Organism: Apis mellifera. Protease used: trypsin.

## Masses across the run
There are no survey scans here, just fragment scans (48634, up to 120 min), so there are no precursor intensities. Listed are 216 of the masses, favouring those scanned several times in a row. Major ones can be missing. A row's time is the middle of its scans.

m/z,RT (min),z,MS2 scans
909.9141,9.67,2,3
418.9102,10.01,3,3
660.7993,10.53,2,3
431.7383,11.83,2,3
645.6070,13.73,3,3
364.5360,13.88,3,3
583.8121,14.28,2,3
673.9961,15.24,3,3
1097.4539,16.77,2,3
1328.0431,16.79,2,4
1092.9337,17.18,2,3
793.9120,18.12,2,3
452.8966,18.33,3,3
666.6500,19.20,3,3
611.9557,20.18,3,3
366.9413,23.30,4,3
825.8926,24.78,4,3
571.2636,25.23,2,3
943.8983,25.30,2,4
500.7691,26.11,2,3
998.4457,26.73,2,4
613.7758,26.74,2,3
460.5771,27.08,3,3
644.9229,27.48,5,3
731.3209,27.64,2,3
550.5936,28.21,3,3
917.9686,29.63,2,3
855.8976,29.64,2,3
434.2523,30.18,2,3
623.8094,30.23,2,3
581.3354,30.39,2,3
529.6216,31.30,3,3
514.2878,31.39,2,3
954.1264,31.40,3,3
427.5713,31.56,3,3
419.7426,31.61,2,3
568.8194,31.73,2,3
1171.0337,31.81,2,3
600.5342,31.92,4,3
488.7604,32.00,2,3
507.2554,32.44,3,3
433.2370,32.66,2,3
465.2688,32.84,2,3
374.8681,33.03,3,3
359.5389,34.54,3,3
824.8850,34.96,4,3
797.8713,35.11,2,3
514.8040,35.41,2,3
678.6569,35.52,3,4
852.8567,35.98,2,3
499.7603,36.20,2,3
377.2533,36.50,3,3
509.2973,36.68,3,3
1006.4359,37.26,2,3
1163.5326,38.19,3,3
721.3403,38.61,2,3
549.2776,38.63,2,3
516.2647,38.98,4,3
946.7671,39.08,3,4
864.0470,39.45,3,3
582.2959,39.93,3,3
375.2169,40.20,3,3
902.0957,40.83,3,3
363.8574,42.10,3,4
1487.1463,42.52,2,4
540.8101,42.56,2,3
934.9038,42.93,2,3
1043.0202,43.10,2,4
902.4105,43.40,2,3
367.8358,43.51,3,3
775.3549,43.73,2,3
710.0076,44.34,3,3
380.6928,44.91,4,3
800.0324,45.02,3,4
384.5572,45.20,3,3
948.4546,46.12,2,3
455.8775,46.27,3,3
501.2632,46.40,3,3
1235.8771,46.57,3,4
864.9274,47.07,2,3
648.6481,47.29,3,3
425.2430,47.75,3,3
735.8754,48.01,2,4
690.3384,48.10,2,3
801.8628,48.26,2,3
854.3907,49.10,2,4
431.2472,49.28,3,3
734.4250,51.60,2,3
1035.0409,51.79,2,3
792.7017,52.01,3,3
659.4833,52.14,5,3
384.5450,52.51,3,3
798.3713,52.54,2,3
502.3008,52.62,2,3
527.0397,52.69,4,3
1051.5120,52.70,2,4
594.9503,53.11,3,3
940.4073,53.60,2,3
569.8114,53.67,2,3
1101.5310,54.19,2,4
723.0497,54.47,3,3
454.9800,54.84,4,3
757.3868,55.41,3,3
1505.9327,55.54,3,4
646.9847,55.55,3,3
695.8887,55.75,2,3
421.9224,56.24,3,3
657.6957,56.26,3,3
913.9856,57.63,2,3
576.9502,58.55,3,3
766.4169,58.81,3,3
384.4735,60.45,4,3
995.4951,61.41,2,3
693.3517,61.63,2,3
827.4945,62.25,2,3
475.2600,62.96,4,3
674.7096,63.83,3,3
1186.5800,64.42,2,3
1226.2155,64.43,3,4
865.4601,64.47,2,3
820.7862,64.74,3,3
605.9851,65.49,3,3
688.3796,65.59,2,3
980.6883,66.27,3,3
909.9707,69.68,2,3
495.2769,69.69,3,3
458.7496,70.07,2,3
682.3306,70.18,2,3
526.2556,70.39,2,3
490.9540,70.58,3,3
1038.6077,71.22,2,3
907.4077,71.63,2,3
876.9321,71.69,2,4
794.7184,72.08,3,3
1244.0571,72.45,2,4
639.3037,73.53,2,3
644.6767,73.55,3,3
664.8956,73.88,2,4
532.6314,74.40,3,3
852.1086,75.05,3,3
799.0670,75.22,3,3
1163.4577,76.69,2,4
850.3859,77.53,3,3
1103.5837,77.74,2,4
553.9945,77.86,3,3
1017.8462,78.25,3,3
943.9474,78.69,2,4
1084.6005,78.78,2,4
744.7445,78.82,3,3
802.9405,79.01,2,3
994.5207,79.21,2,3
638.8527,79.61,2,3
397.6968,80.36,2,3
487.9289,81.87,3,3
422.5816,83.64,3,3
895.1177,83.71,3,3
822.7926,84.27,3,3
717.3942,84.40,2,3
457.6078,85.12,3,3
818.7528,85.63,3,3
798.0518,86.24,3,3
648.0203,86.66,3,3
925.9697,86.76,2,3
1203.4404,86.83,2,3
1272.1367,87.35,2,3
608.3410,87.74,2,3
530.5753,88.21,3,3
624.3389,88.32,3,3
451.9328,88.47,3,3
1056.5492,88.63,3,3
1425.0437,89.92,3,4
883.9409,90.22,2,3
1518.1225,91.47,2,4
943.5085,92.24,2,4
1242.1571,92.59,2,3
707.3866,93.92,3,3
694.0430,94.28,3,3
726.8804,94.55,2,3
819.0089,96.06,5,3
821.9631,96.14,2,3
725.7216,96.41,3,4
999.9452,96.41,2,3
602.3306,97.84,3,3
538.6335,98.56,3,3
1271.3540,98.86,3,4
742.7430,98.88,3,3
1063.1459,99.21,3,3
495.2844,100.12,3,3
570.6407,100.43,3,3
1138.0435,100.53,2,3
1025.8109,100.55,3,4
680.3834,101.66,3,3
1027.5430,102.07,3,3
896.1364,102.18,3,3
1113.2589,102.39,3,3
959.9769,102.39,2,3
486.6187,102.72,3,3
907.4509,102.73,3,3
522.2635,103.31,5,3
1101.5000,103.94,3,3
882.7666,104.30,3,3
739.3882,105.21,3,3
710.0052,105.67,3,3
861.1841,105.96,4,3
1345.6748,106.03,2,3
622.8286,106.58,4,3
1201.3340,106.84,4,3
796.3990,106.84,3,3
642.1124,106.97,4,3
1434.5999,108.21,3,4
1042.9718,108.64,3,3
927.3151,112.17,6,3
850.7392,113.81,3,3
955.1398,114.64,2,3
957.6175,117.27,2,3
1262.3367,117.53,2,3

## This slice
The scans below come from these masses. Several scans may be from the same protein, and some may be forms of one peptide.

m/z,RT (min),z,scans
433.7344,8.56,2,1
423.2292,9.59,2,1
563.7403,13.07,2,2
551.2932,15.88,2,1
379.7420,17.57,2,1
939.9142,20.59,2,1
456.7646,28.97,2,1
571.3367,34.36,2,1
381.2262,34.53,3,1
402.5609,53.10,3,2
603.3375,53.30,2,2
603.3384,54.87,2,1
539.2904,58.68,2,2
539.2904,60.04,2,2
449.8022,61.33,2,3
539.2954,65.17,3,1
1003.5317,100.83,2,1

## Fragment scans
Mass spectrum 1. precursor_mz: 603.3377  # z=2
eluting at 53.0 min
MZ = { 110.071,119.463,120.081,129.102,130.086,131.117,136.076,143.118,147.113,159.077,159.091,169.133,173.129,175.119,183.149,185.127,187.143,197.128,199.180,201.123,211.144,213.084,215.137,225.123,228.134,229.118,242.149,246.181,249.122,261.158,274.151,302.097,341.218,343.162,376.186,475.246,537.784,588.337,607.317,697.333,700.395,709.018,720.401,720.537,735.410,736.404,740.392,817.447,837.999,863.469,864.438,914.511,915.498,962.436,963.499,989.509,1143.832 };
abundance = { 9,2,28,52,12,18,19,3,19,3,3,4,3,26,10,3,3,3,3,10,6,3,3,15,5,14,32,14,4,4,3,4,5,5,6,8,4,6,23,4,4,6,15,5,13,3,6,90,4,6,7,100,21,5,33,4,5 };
Matched peaks: 175.12 y1 +R; 607.32 y5; 720.40 y6 +L; 817.45 y7 +P; 914.51 y8 +P; 274.15 b2-H2O; 183.15 internal-PL-CO; 201.12 internal-LD-CO; 211.14 internal-PL; 229.12 internal-LD; 261.16 internal-FL; 376.19 internal-FLD; 120.08 immonium F; 136.08 immonium Y
Assignment: KYPPLGFLDR - 95%
Protein: Cytochrome P450 (CYP6AQ1, F1DPP0)
Apparently also in the isolation window: IQVEFLNDVK (2+), giving 147.11 y1; 242.15 b2; 246.18 y2; 341.22 b3; 475.25 y4; 588.34 y5; 864.44 y7

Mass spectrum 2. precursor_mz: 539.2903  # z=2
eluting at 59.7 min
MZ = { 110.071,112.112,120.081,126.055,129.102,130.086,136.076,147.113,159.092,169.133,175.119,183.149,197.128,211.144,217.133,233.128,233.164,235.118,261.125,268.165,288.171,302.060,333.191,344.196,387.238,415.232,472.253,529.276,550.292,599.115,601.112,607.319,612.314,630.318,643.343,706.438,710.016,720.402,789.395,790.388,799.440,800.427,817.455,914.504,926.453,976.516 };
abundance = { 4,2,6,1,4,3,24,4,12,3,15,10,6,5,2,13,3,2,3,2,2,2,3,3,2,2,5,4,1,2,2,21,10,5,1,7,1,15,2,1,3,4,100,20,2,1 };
Relative to scan 1, this peptide measures about 128.09 Da lighter. The peaks in common include scan 1's y1, y5, y6, y7 and y8.
Matched peaks: 175.12 y1 +R; 550.29 y4 +FLD; 607.32 y5 +G; 720.40 y6 +L; 817.46 y7 +P; 914.50 y8 +P; 261.13 b2 +YP; 799.44 y7-H2O; 800.43 y7-NH3; 233.13 a2; 183.15 internal-PL-CO; 211.14 internal-PL; 268.17 internal-PLG; 415.23 internal-PLGF; 643.34 internal-PLGFLD; 120.08 immonium F; 136.08 immonium Y
Assignment: YPPLGFLDR - 99%
Protein: Cytochrome P450 (CYP6AQ1, F1DPP0)

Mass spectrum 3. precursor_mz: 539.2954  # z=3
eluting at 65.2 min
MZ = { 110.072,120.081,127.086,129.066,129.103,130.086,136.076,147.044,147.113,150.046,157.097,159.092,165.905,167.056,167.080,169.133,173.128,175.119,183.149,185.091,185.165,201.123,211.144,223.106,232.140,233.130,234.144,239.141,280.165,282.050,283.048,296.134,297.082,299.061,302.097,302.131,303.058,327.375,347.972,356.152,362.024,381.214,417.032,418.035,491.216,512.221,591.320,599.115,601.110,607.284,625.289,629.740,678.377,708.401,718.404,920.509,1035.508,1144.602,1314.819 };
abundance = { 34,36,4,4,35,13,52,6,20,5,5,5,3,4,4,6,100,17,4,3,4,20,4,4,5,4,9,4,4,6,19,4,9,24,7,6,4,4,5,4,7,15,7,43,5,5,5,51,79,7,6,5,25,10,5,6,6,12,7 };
Matched peaks: 147.11 y1 +K; 234.14 y2 +S; 381.21 y3 +F; 678.38 y6 +PSL; 920.51 y8 +EI; 1144.60 y10 +HS; 201.12 b2 +SL; 129.10 y1-H2O; 130.09 y1-NH3; 239.14 y4-NH3^2; 591.32 b6-H2O; 173.13 a2; 296.13 internal-SAH; 110.07 immonium H; 120.08 immonium F
Assignment: SLLSAHSEIPSLFSK - 99%
Protein: non-specific serine/threonine protein kinase (409272, A0A7M7MLQ3)

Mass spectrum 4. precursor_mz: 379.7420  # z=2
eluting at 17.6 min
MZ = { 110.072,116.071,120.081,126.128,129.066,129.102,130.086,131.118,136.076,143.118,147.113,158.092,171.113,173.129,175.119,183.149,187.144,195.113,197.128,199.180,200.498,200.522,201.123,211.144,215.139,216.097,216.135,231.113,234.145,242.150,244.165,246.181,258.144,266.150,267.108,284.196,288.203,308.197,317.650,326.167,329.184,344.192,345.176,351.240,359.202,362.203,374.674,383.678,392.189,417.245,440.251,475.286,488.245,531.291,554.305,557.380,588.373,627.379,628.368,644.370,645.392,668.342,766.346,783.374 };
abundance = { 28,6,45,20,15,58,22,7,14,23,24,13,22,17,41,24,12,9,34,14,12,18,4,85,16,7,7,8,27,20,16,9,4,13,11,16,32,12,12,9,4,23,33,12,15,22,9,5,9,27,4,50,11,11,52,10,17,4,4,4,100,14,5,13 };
Matched peaks: 147.11 y1 +K; 234.15 y2 +S; 362.20 y3 +Q; 475.29 y4 +L; 588.37 y5 +L; 645.39 y6 +G; 171.11 b2 +LG; 284.20 b3 +L; 129.10 y1-H2O; 130.09 y1-NH3; 216.14 y2-H2O; 344.19 y3-H2O; 345.18 y3-NH3; 627.38 y6-H2O; 628.37 y6-NH3; 143.12 a2; 329.18 internal-LQS
Assignment: LGLLQSK - 99%
Protein: Cytochrome P450 (CYP6AQ1, F1DPP0)

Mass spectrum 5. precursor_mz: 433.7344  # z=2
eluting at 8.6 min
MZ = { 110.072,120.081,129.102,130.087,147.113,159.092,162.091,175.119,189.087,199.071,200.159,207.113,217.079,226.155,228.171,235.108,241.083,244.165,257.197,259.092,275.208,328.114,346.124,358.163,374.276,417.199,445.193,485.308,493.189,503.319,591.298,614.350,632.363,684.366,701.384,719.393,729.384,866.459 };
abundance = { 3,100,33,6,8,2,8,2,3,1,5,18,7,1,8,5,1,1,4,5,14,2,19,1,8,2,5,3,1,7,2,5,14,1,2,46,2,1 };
Matched peaks: 147.11 y1 +K; 275.21 y2 +K; 374.28 y3 +V; 503.32 y4 +E; 632.36 y5 +E; 719.39 y6 +S; 235.11 b2 +FS; 493.19 b4 +EE; 129.10 y1-H2O; 130.09 y1-NH3; 257.20 y2-H2O; 485.31 y4-H2O; 614.35 y5-H2O; 701.38 y6-H2O; 207.11 a2; 866.46 parent; 228.17 internal-VK; 241.08 internal-EE-H2O; 259.09 internal-EE; 328.11 internal-SEE-H2O; 346.12 internal-SEE; 358.16 internal-EEV; 445.19 internal-SEEV; 120.08 immonium F
Assignment: FSEEVKK - 99%
Protein: Cytochrome P450 (CYP6AQ1, F1DPP0)

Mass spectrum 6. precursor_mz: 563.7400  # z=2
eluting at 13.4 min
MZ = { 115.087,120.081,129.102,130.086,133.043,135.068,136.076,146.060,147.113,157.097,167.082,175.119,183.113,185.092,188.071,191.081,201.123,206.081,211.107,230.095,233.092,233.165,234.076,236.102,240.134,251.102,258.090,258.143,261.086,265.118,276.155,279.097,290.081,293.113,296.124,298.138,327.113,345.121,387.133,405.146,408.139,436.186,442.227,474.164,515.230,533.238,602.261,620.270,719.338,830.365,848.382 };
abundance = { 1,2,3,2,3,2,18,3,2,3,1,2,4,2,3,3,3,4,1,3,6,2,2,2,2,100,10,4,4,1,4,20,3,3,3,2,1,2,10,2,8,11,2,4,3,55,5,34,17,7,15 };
Matched peaks: 147.11 y1 +K; 276.16 y2 +E; 436.19 y3 +C[+57.0215]; 533.24 y4 +P; 620.27 y5 +S; 719.34 y6 +V; 848.38 y7 +E; 279.10 b2 +DY; 408.14 b3 +E; 129.10 y1-H2O; 130.09 y1-NH3; 258.14 y2-H2O; 515.23 y4-H2O; 602.26 y5-H2O; 830.37 y7-H2O; 261.09 b2-H2O; 251.10 a2; 157.10 internal-SP-CO; 167.08 internal-SP-H2O; 185.09 internal-SP; 230.10 internal-PC[+57.0215]-CO; 258.09 internal-PC[+57.0215]; 265.12 internal-YE-CO; 290.08 internal-C[+57.0215]E; 293.11 internal-YE; 327.11 internal-SPC[+57.0215]-H2O; 345.12 internal-SPC[+57.0215]; 387.13 internal-PC[+57.0215]E; 474.16 internal-SPC[+57.0215]E; 133.04 immonium C(cam); 136.08 immonium Y
Assignment: DYEVSPC[+57.0215]EK - 99%
Protein: Cytochrome P450 (CYP6AQ1, F1DPP0)

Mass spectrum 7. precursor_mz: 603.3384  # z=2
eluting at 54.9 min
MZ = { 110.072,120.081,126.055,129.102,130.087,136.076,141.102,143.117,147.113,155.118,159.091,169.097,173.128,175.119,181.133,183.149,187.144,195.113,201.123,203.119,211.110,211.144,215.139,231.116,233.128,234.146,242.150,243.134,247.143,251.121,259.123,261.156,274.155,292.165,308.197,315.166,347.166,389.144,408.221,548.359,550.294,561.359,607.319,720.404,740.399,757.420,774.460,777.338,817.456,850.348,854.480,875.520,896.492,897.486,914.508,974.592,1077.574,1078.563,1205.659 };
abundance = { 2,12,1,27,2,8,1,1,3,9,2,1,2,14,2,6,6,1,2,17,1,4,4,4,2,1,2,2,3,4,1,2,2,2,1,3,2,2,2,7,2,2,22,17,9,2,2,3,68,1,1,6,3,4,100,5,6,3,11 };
The same precursor as scan 1, but 2 min later. Recurring here: scan 1's y1, y5, y6, y7 and y8.
Matched peaks: 175.12 y1 +R; 550.29 y4 +FLD; 607.32 y5 +G; 720.40 y6 +L; 817.46 y7 +P; 914.51 y8 +P; 1077.57 y9 +Y; 292.17 b2 +KY; 896.49 y8-H2O; 897.49 y8-NH3; 274.16 b2-H2O; 1205.66 parent; 183.15 internal-PL-CO; 195.11 internal-PP; 211.14 internal-PL; 308.20 internal-PPL; 120.08 immonium F; 136.08 immonium Y
Assignment: KYPPLGFLDR - 99%
Protein: Cytochrome P450 (CYP6AQ1, F1DPP0)

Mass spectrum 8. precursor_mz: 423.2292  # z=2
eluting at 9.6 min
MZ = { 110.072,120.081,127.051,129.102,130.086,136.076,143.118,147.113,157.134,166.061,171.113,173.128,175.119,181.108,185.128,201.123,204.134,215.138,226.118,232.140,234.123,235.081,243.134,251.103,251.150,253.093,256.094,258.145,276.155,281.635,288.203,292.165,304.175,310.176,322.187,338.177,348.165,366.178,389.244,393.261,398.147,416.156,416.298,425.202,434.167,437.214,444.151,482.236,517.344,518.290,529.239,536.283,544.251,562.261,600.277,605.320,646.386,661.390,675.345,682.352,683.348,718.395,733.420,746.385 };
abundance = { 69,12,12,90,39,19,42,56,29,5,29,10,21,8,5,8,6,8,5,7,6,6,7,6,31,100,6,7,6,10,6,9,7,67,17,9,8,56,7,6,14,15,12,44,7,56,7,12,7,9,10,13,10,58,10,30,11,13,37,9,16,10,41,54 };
Matched peaks: 147.11 y1 +K; 310.18 y2 +Y; 425.20 y3 +D; 562.26 y4 +H; 281.64 y4^2; 675.35 y5 +L; 338.18 y5^2; 746.39 y6 +A; 171.11 b2 +VA; 536.28 b5 +LHD; 129.10 y1-H2O; 130.09 y1-NH3; 292.17 y2-H2O; 544.25 y4-H2O; 143.12 a2; 157.13 internal-AL-CO; 185.13 internal-AL; 251.15 internal-LH; 253.09 internal-HD; 322.19 internal-ALH; 366.18 internal-LHD; 416.16 internal-HDY; 437.21 internal-ALHD; 529.24 internal-LHDY; 110.07 immonium H; 136.08 immonium Y
Assignment: VALHDYK - 99%
Protein: Cytochrome P450 (CYP6AQ1, F1DPP0)

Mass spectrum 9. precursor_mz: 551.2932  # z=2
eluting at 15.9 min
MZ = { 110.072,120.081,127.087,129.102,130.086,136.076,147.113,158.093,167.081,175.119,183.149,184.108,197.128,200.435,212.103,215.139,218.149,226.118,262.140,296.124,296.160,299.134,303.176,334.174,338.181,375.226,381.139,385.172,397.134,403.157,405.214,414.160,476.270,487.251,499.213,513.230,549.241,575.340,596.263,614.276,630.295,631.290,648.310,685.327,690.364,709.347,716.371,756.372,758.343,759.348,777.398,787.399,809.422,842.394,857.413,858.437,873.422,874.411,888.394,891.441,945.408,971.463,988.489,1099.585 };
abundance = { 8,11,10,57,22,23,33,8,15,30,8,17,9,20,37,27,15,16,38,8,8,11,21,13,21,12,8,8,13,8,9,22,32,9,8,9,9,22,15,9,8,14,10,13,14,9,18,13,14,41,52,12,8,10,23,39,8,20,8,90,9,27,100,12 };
Matched peaks: 147.11 y1 +K; 262.14 y2 +D; 375.23 y3 +I; 476.27 y4 +T; 575.34 y5 +V; 690.36 y6 +D; 777.40 y7 +S; 891.44 y8 +N; 988.49 y9 +P; 129.10 y1-H2O; 130.09 y1-NH3; 874.41 y8-NH3; 971.46 y9-NH3; 709.35 b7-H2O; 183.15 a2; 299.13 internal-PNS; 414.16 internal-PNSD; 513.23 internal-PNSDV; 614.28 internal-PNSDVT
Assignment: IPNSDVTIDK - 99%
Protein: Cytochrome P450 (CYP6AQ1, F1DPP0)

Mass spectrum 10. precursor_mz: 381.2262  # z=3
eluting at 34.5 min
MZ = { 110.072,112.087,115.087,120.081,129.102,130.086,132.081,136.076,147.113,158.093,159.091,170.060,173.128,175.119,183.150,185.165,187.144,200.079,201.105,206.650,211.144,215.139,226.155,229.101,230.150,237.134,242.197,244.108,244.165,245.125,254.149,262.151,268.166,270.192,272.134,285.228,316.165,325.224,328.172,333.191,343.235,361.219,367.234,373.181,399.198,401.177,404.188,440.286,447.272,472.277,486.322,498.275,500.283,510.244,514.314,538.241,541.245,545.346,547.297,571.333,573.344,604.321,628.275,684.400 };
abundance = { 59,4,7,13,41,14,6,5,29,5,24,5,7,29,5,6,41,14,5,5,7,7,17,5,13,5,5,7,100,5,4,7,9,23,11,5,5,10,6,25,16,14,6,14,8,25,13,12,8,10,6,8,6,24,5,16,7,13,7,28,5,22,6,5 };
Matched peaks: 147.11 y1 +K; 244.17 y2 +P; 472.28 y4 +LD; 230.15 b2 +TK; 343.24 b3 +I; 440.29 b4 +P; 571.33 b5 +M; 129.10 y1-H2O; 130.09 y1-NH3; 226.16 y2-H2O; 325.22 b3-H2O; 328.17 internal-PMV
Assignment: TKIPMVLDPK - 99%
Protein: Cytochrome P450 (CYP6AQ1, F1DPP0)

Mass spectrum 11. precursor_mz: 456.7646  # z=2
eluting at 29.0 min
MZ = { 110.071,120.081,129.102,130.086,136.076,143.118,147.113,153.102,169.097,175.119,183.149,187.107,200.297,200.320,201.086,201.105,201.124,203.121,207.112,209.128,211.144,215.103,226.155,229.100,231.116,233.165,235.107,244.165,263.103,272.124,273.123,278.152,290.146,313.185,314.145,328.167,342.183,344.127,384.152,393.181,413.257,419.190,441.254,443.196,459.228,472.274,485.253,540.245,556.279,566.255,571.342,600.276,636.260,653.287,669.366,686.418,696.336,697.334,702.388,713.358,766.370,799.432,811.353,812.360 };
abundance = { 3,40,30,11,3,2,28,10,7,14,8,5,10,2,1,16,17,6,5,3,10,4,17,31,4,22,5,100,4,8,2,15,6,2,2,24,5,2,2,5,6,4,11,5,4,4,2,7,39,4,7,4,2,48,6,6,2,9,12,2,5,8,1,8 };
Against scan 10, the neutral mass is about 229.14 Da lighter. Shared peaks include scan 10's y1, y2 and y4. Moved by the same mass: that scan's b4 to 211.14 (b2 here), b5 to 342.18 (b3 here).
Matched peaks: 147.11 y1 +K; 244.17 y2 +P; 472.27 y4 +LD; 571.34 y5 +V; 702.39 y6 +M; 799.43 y7 +P; 211.14 b2 +IP; 342.18 b3 +M; 441.25 b4 +V; 669.37 b6 +LD; 129.10 y1-H2O; 130.09 y1-NH3; 226.16 y2-H2O; 183.15 a2; 413.26 a4; 328.17 internal-PMV; 459.23 internal-MVLD; 556.28 internal-PMVLD
Assignment: IPMVLDPK - 99%
Protein: Cytochrome P450 (CYP6AQ1, F1DPP0)
Apparently also in the isolation window: VDGVFDMK (2+), giving 215.10 b2; 272.12 b3; 278.15 y2; 393.18 y3; 540.25 y4; 696.34 y6

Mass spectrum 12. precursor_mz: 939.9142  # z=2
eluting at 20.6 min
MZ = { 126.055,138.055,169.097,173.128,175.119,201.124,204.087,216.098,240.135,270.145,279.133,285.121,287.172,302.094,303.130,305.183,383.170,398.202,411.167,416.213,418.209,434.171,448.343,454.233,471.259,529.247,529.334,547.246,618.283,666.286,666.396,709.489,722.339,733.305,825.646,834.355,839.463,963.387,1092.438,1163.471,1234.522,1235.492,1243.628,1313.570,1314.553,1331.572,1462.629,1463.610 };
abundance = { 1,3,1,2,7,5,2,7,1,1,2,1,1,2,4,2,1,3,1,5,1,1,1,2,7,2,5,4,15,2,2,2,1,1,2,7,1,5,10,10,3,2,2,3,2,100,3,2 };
Matched peaks: 175.12 y1 +R; 618.28 y6; 733.31 y7 +D; 834.36 y8 +T; 963.39 y9 +E; 1092.44 y10 +E; 1163.47 y11 +A; 1234.52 y12 +A; 666.29 y13^2 +P; 1462.63 y14 +M; 201.12 b2 +LS; 416.21 b4 +SQ; 547.25 b5 +M; 1331.57 b13; 270.15 b3-H2O; 398.20 b4-H2O; 529.25 b5-H2O; 1313.57 b13-H2O; 1314.55 b13-NH3; 173.13 a2; 169.10 internal-PA; 216.10 internal-SQ; 240.14 internal-PAA; 303.13 internal-SSQ; 434.17 internal-SSQM
Assignment: LSSQMPAAEETDAGEADR via the M+1 peak - 90%

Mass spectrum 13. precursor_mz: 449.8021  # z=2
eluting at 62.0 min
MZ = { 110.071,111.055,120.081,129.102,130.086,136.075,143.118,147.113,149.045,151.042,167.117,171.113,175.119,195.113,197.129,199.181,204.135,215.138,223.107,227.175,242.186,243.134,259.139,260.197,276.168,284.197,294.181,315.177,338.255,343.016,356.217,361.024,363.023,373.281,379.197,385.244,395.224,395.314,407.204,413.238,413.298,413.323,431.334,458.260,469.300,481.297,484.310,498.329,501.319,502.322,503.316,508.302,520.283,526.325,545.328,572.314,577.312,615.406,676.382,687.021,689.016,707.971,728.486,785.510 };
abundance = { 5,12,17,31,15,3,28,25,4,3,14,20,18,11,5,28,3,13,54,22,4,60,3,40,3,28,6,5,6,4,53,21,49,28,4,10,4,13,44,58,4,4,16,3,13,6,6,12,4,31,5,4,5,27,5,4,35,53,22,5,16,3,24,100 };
Matched peaks: 147.11 y1 +K; 260.20 y2 +L; 373.28 y3 +I; 502.32 y4 +E; 615.41 y5 +I; 728.49 y6 +I; 785.51 y7 +G; 171.11 b2 +LG; 284.20 b3 +I; 526.33 b5 +IE; 129.10 y1-H2O; 130.09 y1-NH3; 242.19 y2-H2O; 484.31 y4-H2O; 143.12 a2; 498.33 a5; 356.22 internal-IIE; 413.24 internal-GIIE; 469.30 internal-IIEI
Assignment: LGIIEILK - 95%
Protein: Cytochrome P450 (CYP6AQ1, F1DPP0)

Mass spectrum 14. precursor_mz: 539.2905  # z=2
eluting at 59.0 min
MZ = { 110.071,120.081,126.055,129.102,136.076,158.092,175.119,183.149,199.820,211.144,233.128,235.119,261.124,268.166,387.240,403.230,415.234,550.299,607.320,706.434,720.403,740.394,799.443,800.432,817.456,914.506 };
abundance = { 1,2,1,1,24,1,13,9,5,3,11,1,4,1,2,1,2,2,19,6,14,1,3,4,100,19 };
Same precursor as scan 2. The peaks in common include scan 2's b2, y1, y4, y5, y6, y7 and y8.
Matched peaks: 175.12 y1 +R; 403.23 y3 +LD; 550.30 y4 +F; 607.32 y5 +G; 720.40 y6 +L; 817.46 y7 +P; 914.51 y8 +P; 261.12 b2 +YP; 158.09 y1-NH3; 799.44 y7-H2O; 800.43 y7-NH3; 233.13 a2; 183.15 internal-PL-CO; 211.14 internal-PL; 268.17 internal-PLG; 415.23 internal-PLGF; 120.08 immonium F; 136.08 immonium Y
Assignment: YPPLGFLDR - 99%
Protein: Cytochrome P450 (CYP6AQ1, F1DPP0)

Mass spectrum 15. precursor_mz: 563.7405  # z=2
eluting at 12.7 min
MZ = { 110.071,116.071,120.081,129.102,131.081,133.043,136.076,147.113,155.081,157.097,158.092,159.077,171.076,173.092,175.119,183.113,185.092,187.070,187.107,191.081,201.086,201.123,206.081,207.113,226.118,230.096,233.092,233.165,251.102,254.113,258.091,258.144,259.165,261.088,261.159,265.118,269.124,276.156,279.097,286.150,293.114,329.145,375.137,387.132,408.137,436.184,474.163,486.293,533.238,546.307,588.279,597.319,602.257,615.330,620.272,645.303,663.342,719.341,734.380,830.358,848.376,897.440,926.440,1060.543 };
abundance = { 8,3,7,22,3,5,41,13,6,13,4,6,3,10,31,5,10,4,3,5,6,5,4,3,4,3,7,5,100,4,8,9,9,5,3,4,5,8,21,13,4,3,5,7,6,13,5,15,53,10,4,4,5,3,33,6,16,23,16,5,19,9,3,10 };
Same precursor as scan 6. Recurring here: scan 6's b3, y1, y2, y3, y4, y5, y6 and y7.
Matched peaks: 147.11 y1 +K; 276.16 y2 +E; 436.18 y3 +C[+57.0215]; 533.24 y4 +P; 620.27 y5 +S; 719.34 y6 +V; 848.38 y7 +E; 279.10 b2 +DY; 408.14 b3 +E; 129.10 y1-H2O; 258.14 y2-H2O; 602.26 y5-H2O; 830.36 y7-H2O; 261.09 b2-H2O; 251.10 a2; 157.10 internal-SP-CO; 185.09 internal-SP; 187.11 internal-VS; 230.10 internal-PC[+57.0215]-CO; 258.09 internal-PC[+57.0215]; 265.12 internal-YE-CO; 293.11 internal-YE; 387.13 internal-PC[+57.0215]E; 474.16 internal-SPC[+57.0215]E; 133.04 immonium C(cam); 136.08 immonium Y
Assignment: DYEVSPC[+57.0215]EK - 99%
Protein: Cytochrome P450 (CYP6AQ1, F1DPP0)

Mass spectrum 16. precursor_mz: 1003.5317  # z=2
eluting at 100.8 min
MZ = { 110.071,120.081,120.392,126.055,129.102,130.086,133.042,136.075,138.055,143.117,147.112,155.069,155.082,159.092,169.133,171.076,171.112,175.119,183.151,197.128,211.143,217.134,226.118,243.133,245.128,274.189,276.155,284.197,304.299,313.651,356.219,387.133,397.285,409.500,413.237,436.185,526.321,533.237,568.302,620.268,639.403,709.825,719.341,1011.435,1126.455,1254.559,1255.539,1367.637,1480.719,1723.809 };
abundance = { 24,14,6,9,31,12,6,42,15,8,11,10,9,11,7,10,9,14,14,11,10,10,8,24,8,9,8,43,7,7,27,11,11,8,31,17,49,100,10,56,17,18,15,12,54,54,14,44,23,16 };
Against scan 15, the neutral mass is about 879.58 Da heavier. The peaks in common include scan 15's y1, y2, y3, y4, y5 and y6.
Matched peaks: 147.11 y1 +K; 276.16 y2 +E; 436.19 y3 +C[+57.0215]; 533.24 y4 +P; 620.27 y5 +S; 719.34 y6 +V; 1011.44 y8 +YE; 1126.46 y9 +D; 1254.56 y10 +K; 1367.64 y11 +L; 1480.72 y12 +I; 171.11 b2 +LG; 284.20 b3 +I; 397.29 b4 +I; 526.32 b5 +E; 639.40 b6 +I; 129.10 y1-H2O; 130.09 y1-NH3; 143.12 a2; 243.13 internal-IE; 356.22 internal-IIE; 387.13 internal-PC[+57.0215]E; 413.24 internal-GIIE; 133.04 immonium C(cam); 136.08 immonium Y
Assignment: LGIIEILKDYEVSPC[+57.0215]EK - 99%
Protein: Cytochrome P450 (CYP6AQ1, F1DPP0)

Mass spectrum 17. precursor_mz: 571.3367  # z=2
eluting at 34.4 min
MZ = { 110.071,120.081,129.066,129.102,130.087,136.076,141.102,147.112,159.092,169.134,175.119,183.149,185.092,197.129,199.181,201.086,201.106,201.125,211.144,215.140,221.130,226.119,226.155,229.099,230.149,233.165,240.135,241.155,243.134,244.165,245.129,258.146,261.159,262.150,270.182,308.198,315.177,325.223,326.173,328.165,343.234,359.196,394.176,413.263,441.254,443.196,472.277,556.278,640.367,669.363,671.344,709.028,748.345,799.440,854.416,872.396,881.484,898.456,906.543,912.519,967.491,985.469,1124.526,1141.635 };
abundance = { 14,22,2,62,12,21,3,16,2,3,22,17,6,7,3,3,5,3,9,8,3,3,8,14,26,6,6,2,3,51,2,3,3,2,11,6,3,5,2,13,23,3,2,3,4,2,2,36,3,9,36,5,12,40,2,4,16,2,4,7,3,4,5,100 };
Same neutral mass as scan 10, in a different charge state and at about the same time. Recurring here: scan 10's b2, b3, y1, y2 and y4.
Matched peaks: 147.11 y1 +K; 244.17 y2 +P; 359.20 y3 +D; 472.28 y4 +L; 799.44 y7 +PMV; 912.52 y8 +I; 230.15 b2 +TK; 343.23 b3 +I; 129.10 y1-H2O; 130.09 y1-NH3; 226.16 y2-H2O; 325.22 b3-H2O; 881.48 b8-NH3; 326.17 internal-LDP; 441.25 internal-IPMV; 556.28 internal-PMVLD
Assignment: TKIPMVLDPK - 99%
Protein: Cytochrome P450 (CYP6AQ1, F1DPP0)

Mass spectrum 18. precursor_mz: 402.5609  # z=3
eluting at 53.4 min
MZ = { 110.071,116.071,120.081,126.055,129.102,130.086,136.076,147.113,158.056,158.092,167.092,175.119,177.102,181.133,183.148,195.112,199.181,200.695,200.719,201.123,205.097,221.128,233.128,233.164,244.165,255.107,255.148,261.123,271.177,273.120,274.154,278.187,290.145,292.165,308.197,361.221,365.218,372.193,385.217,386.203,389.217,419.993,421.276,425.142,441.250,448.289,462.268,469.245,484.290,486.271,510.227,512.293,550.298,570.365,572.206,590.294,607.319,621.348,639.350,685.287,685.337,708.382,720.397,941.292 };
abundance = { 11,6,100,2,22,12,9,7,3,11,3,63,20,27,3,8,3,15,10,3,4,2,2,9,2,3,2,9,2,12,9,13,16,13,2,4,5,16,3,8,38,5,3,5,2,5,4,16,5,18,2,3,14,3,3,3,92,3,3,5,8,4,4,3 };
The same neutral mass as scan 1, at another charge and at about the same time. The peaks in common include that scan's y1, y5 and y6.
Matched peaks: 175.12 y1 +R; 290.15 y2 +D; 550.30 y4 +FL; 607.32 y5 +G; 720.40 y6 +L; 292.17 b2 +KY; 389.22 b3 +P; 195.11 b3^2; 486.27 b4 +P; 158.09 y1-NH3; 273.12 y2-NH3; 385.22 y3-H2O; 386.20 y3-NH3; 590.29 y5-NH3; 274.15 b2-H2O; 372.19 b3-NH3; 469.25 b4-NH3; 639.35 b6-NH3; 361.22 a3; 177.10 internal-GF-CO; 205.10 internal-GF; 233.13 internal-YP-CO; 261.12 internal-YP; 308.20 internal-PPL; 365.22 internal-PPLG; 120.08 immonium F; 136.08 immonium Y
Assignment: KYPPLGFLDR - 99%
Protein: Cytochrome P450 (CYP6AQ1, F1DPP0)

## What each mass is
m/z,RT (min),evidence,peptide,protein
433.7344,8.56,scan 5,FSEEVKK,CYP6AQ1
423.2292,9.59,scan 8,VALHDYK,CYP6AQ1
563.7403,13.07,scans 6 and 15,DYEVSPC[+57.0215]EK,CYP6AQ1
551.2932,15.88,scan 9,IPNSDVTIDK,CYP6AQ1
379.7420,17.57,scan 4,LGLLQSK,CYP6AQ1
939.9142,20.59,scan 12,LSSQMPAAEETDAGEADR via the M+1 peak,-
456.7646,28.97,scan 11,IPMVLDPK,CYP6AQ1
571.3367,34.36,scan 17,TKIPMVLDPK,CYP6AQ1
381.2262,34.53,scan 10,TKIPMVLDPK,CYP6AQ1
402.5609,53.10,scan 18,KYPPLGFLDR,CYP6AQ1
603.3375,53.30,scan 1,KYPPLGFLDR,CYP6AQ1
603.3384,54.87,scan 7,KYPPLGFLDR,CYP6AQ1
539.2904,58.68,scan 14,YPPLGFLDR,CYP6AQ1
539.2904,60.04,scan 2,YPPLGFLDR,CYP6AQ1
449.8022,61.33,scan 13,LGIIEILK,CYP6AQ1
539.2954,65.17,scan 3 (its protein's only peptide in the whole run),SLLSAHSEIPSLFSK,non-specific serine/threonine protein kinase (A0A7M7MLQ3) (rests on one peptide)
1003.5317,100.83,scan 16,LGIIEILKDYEVSPC[+57.0215]EK,CYP6AQ1

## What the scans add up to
- Scans 1, 2, 4, 5, 6, 7, 8, 9, 10, 11, 13, 14, 15, 16, 17 and 18: 11 peptides of Cytochrome P450 (CYP6AQ1, F1DPP0). These scans cover residues 376-402, 431-437 and 459-492 of its 514 residues.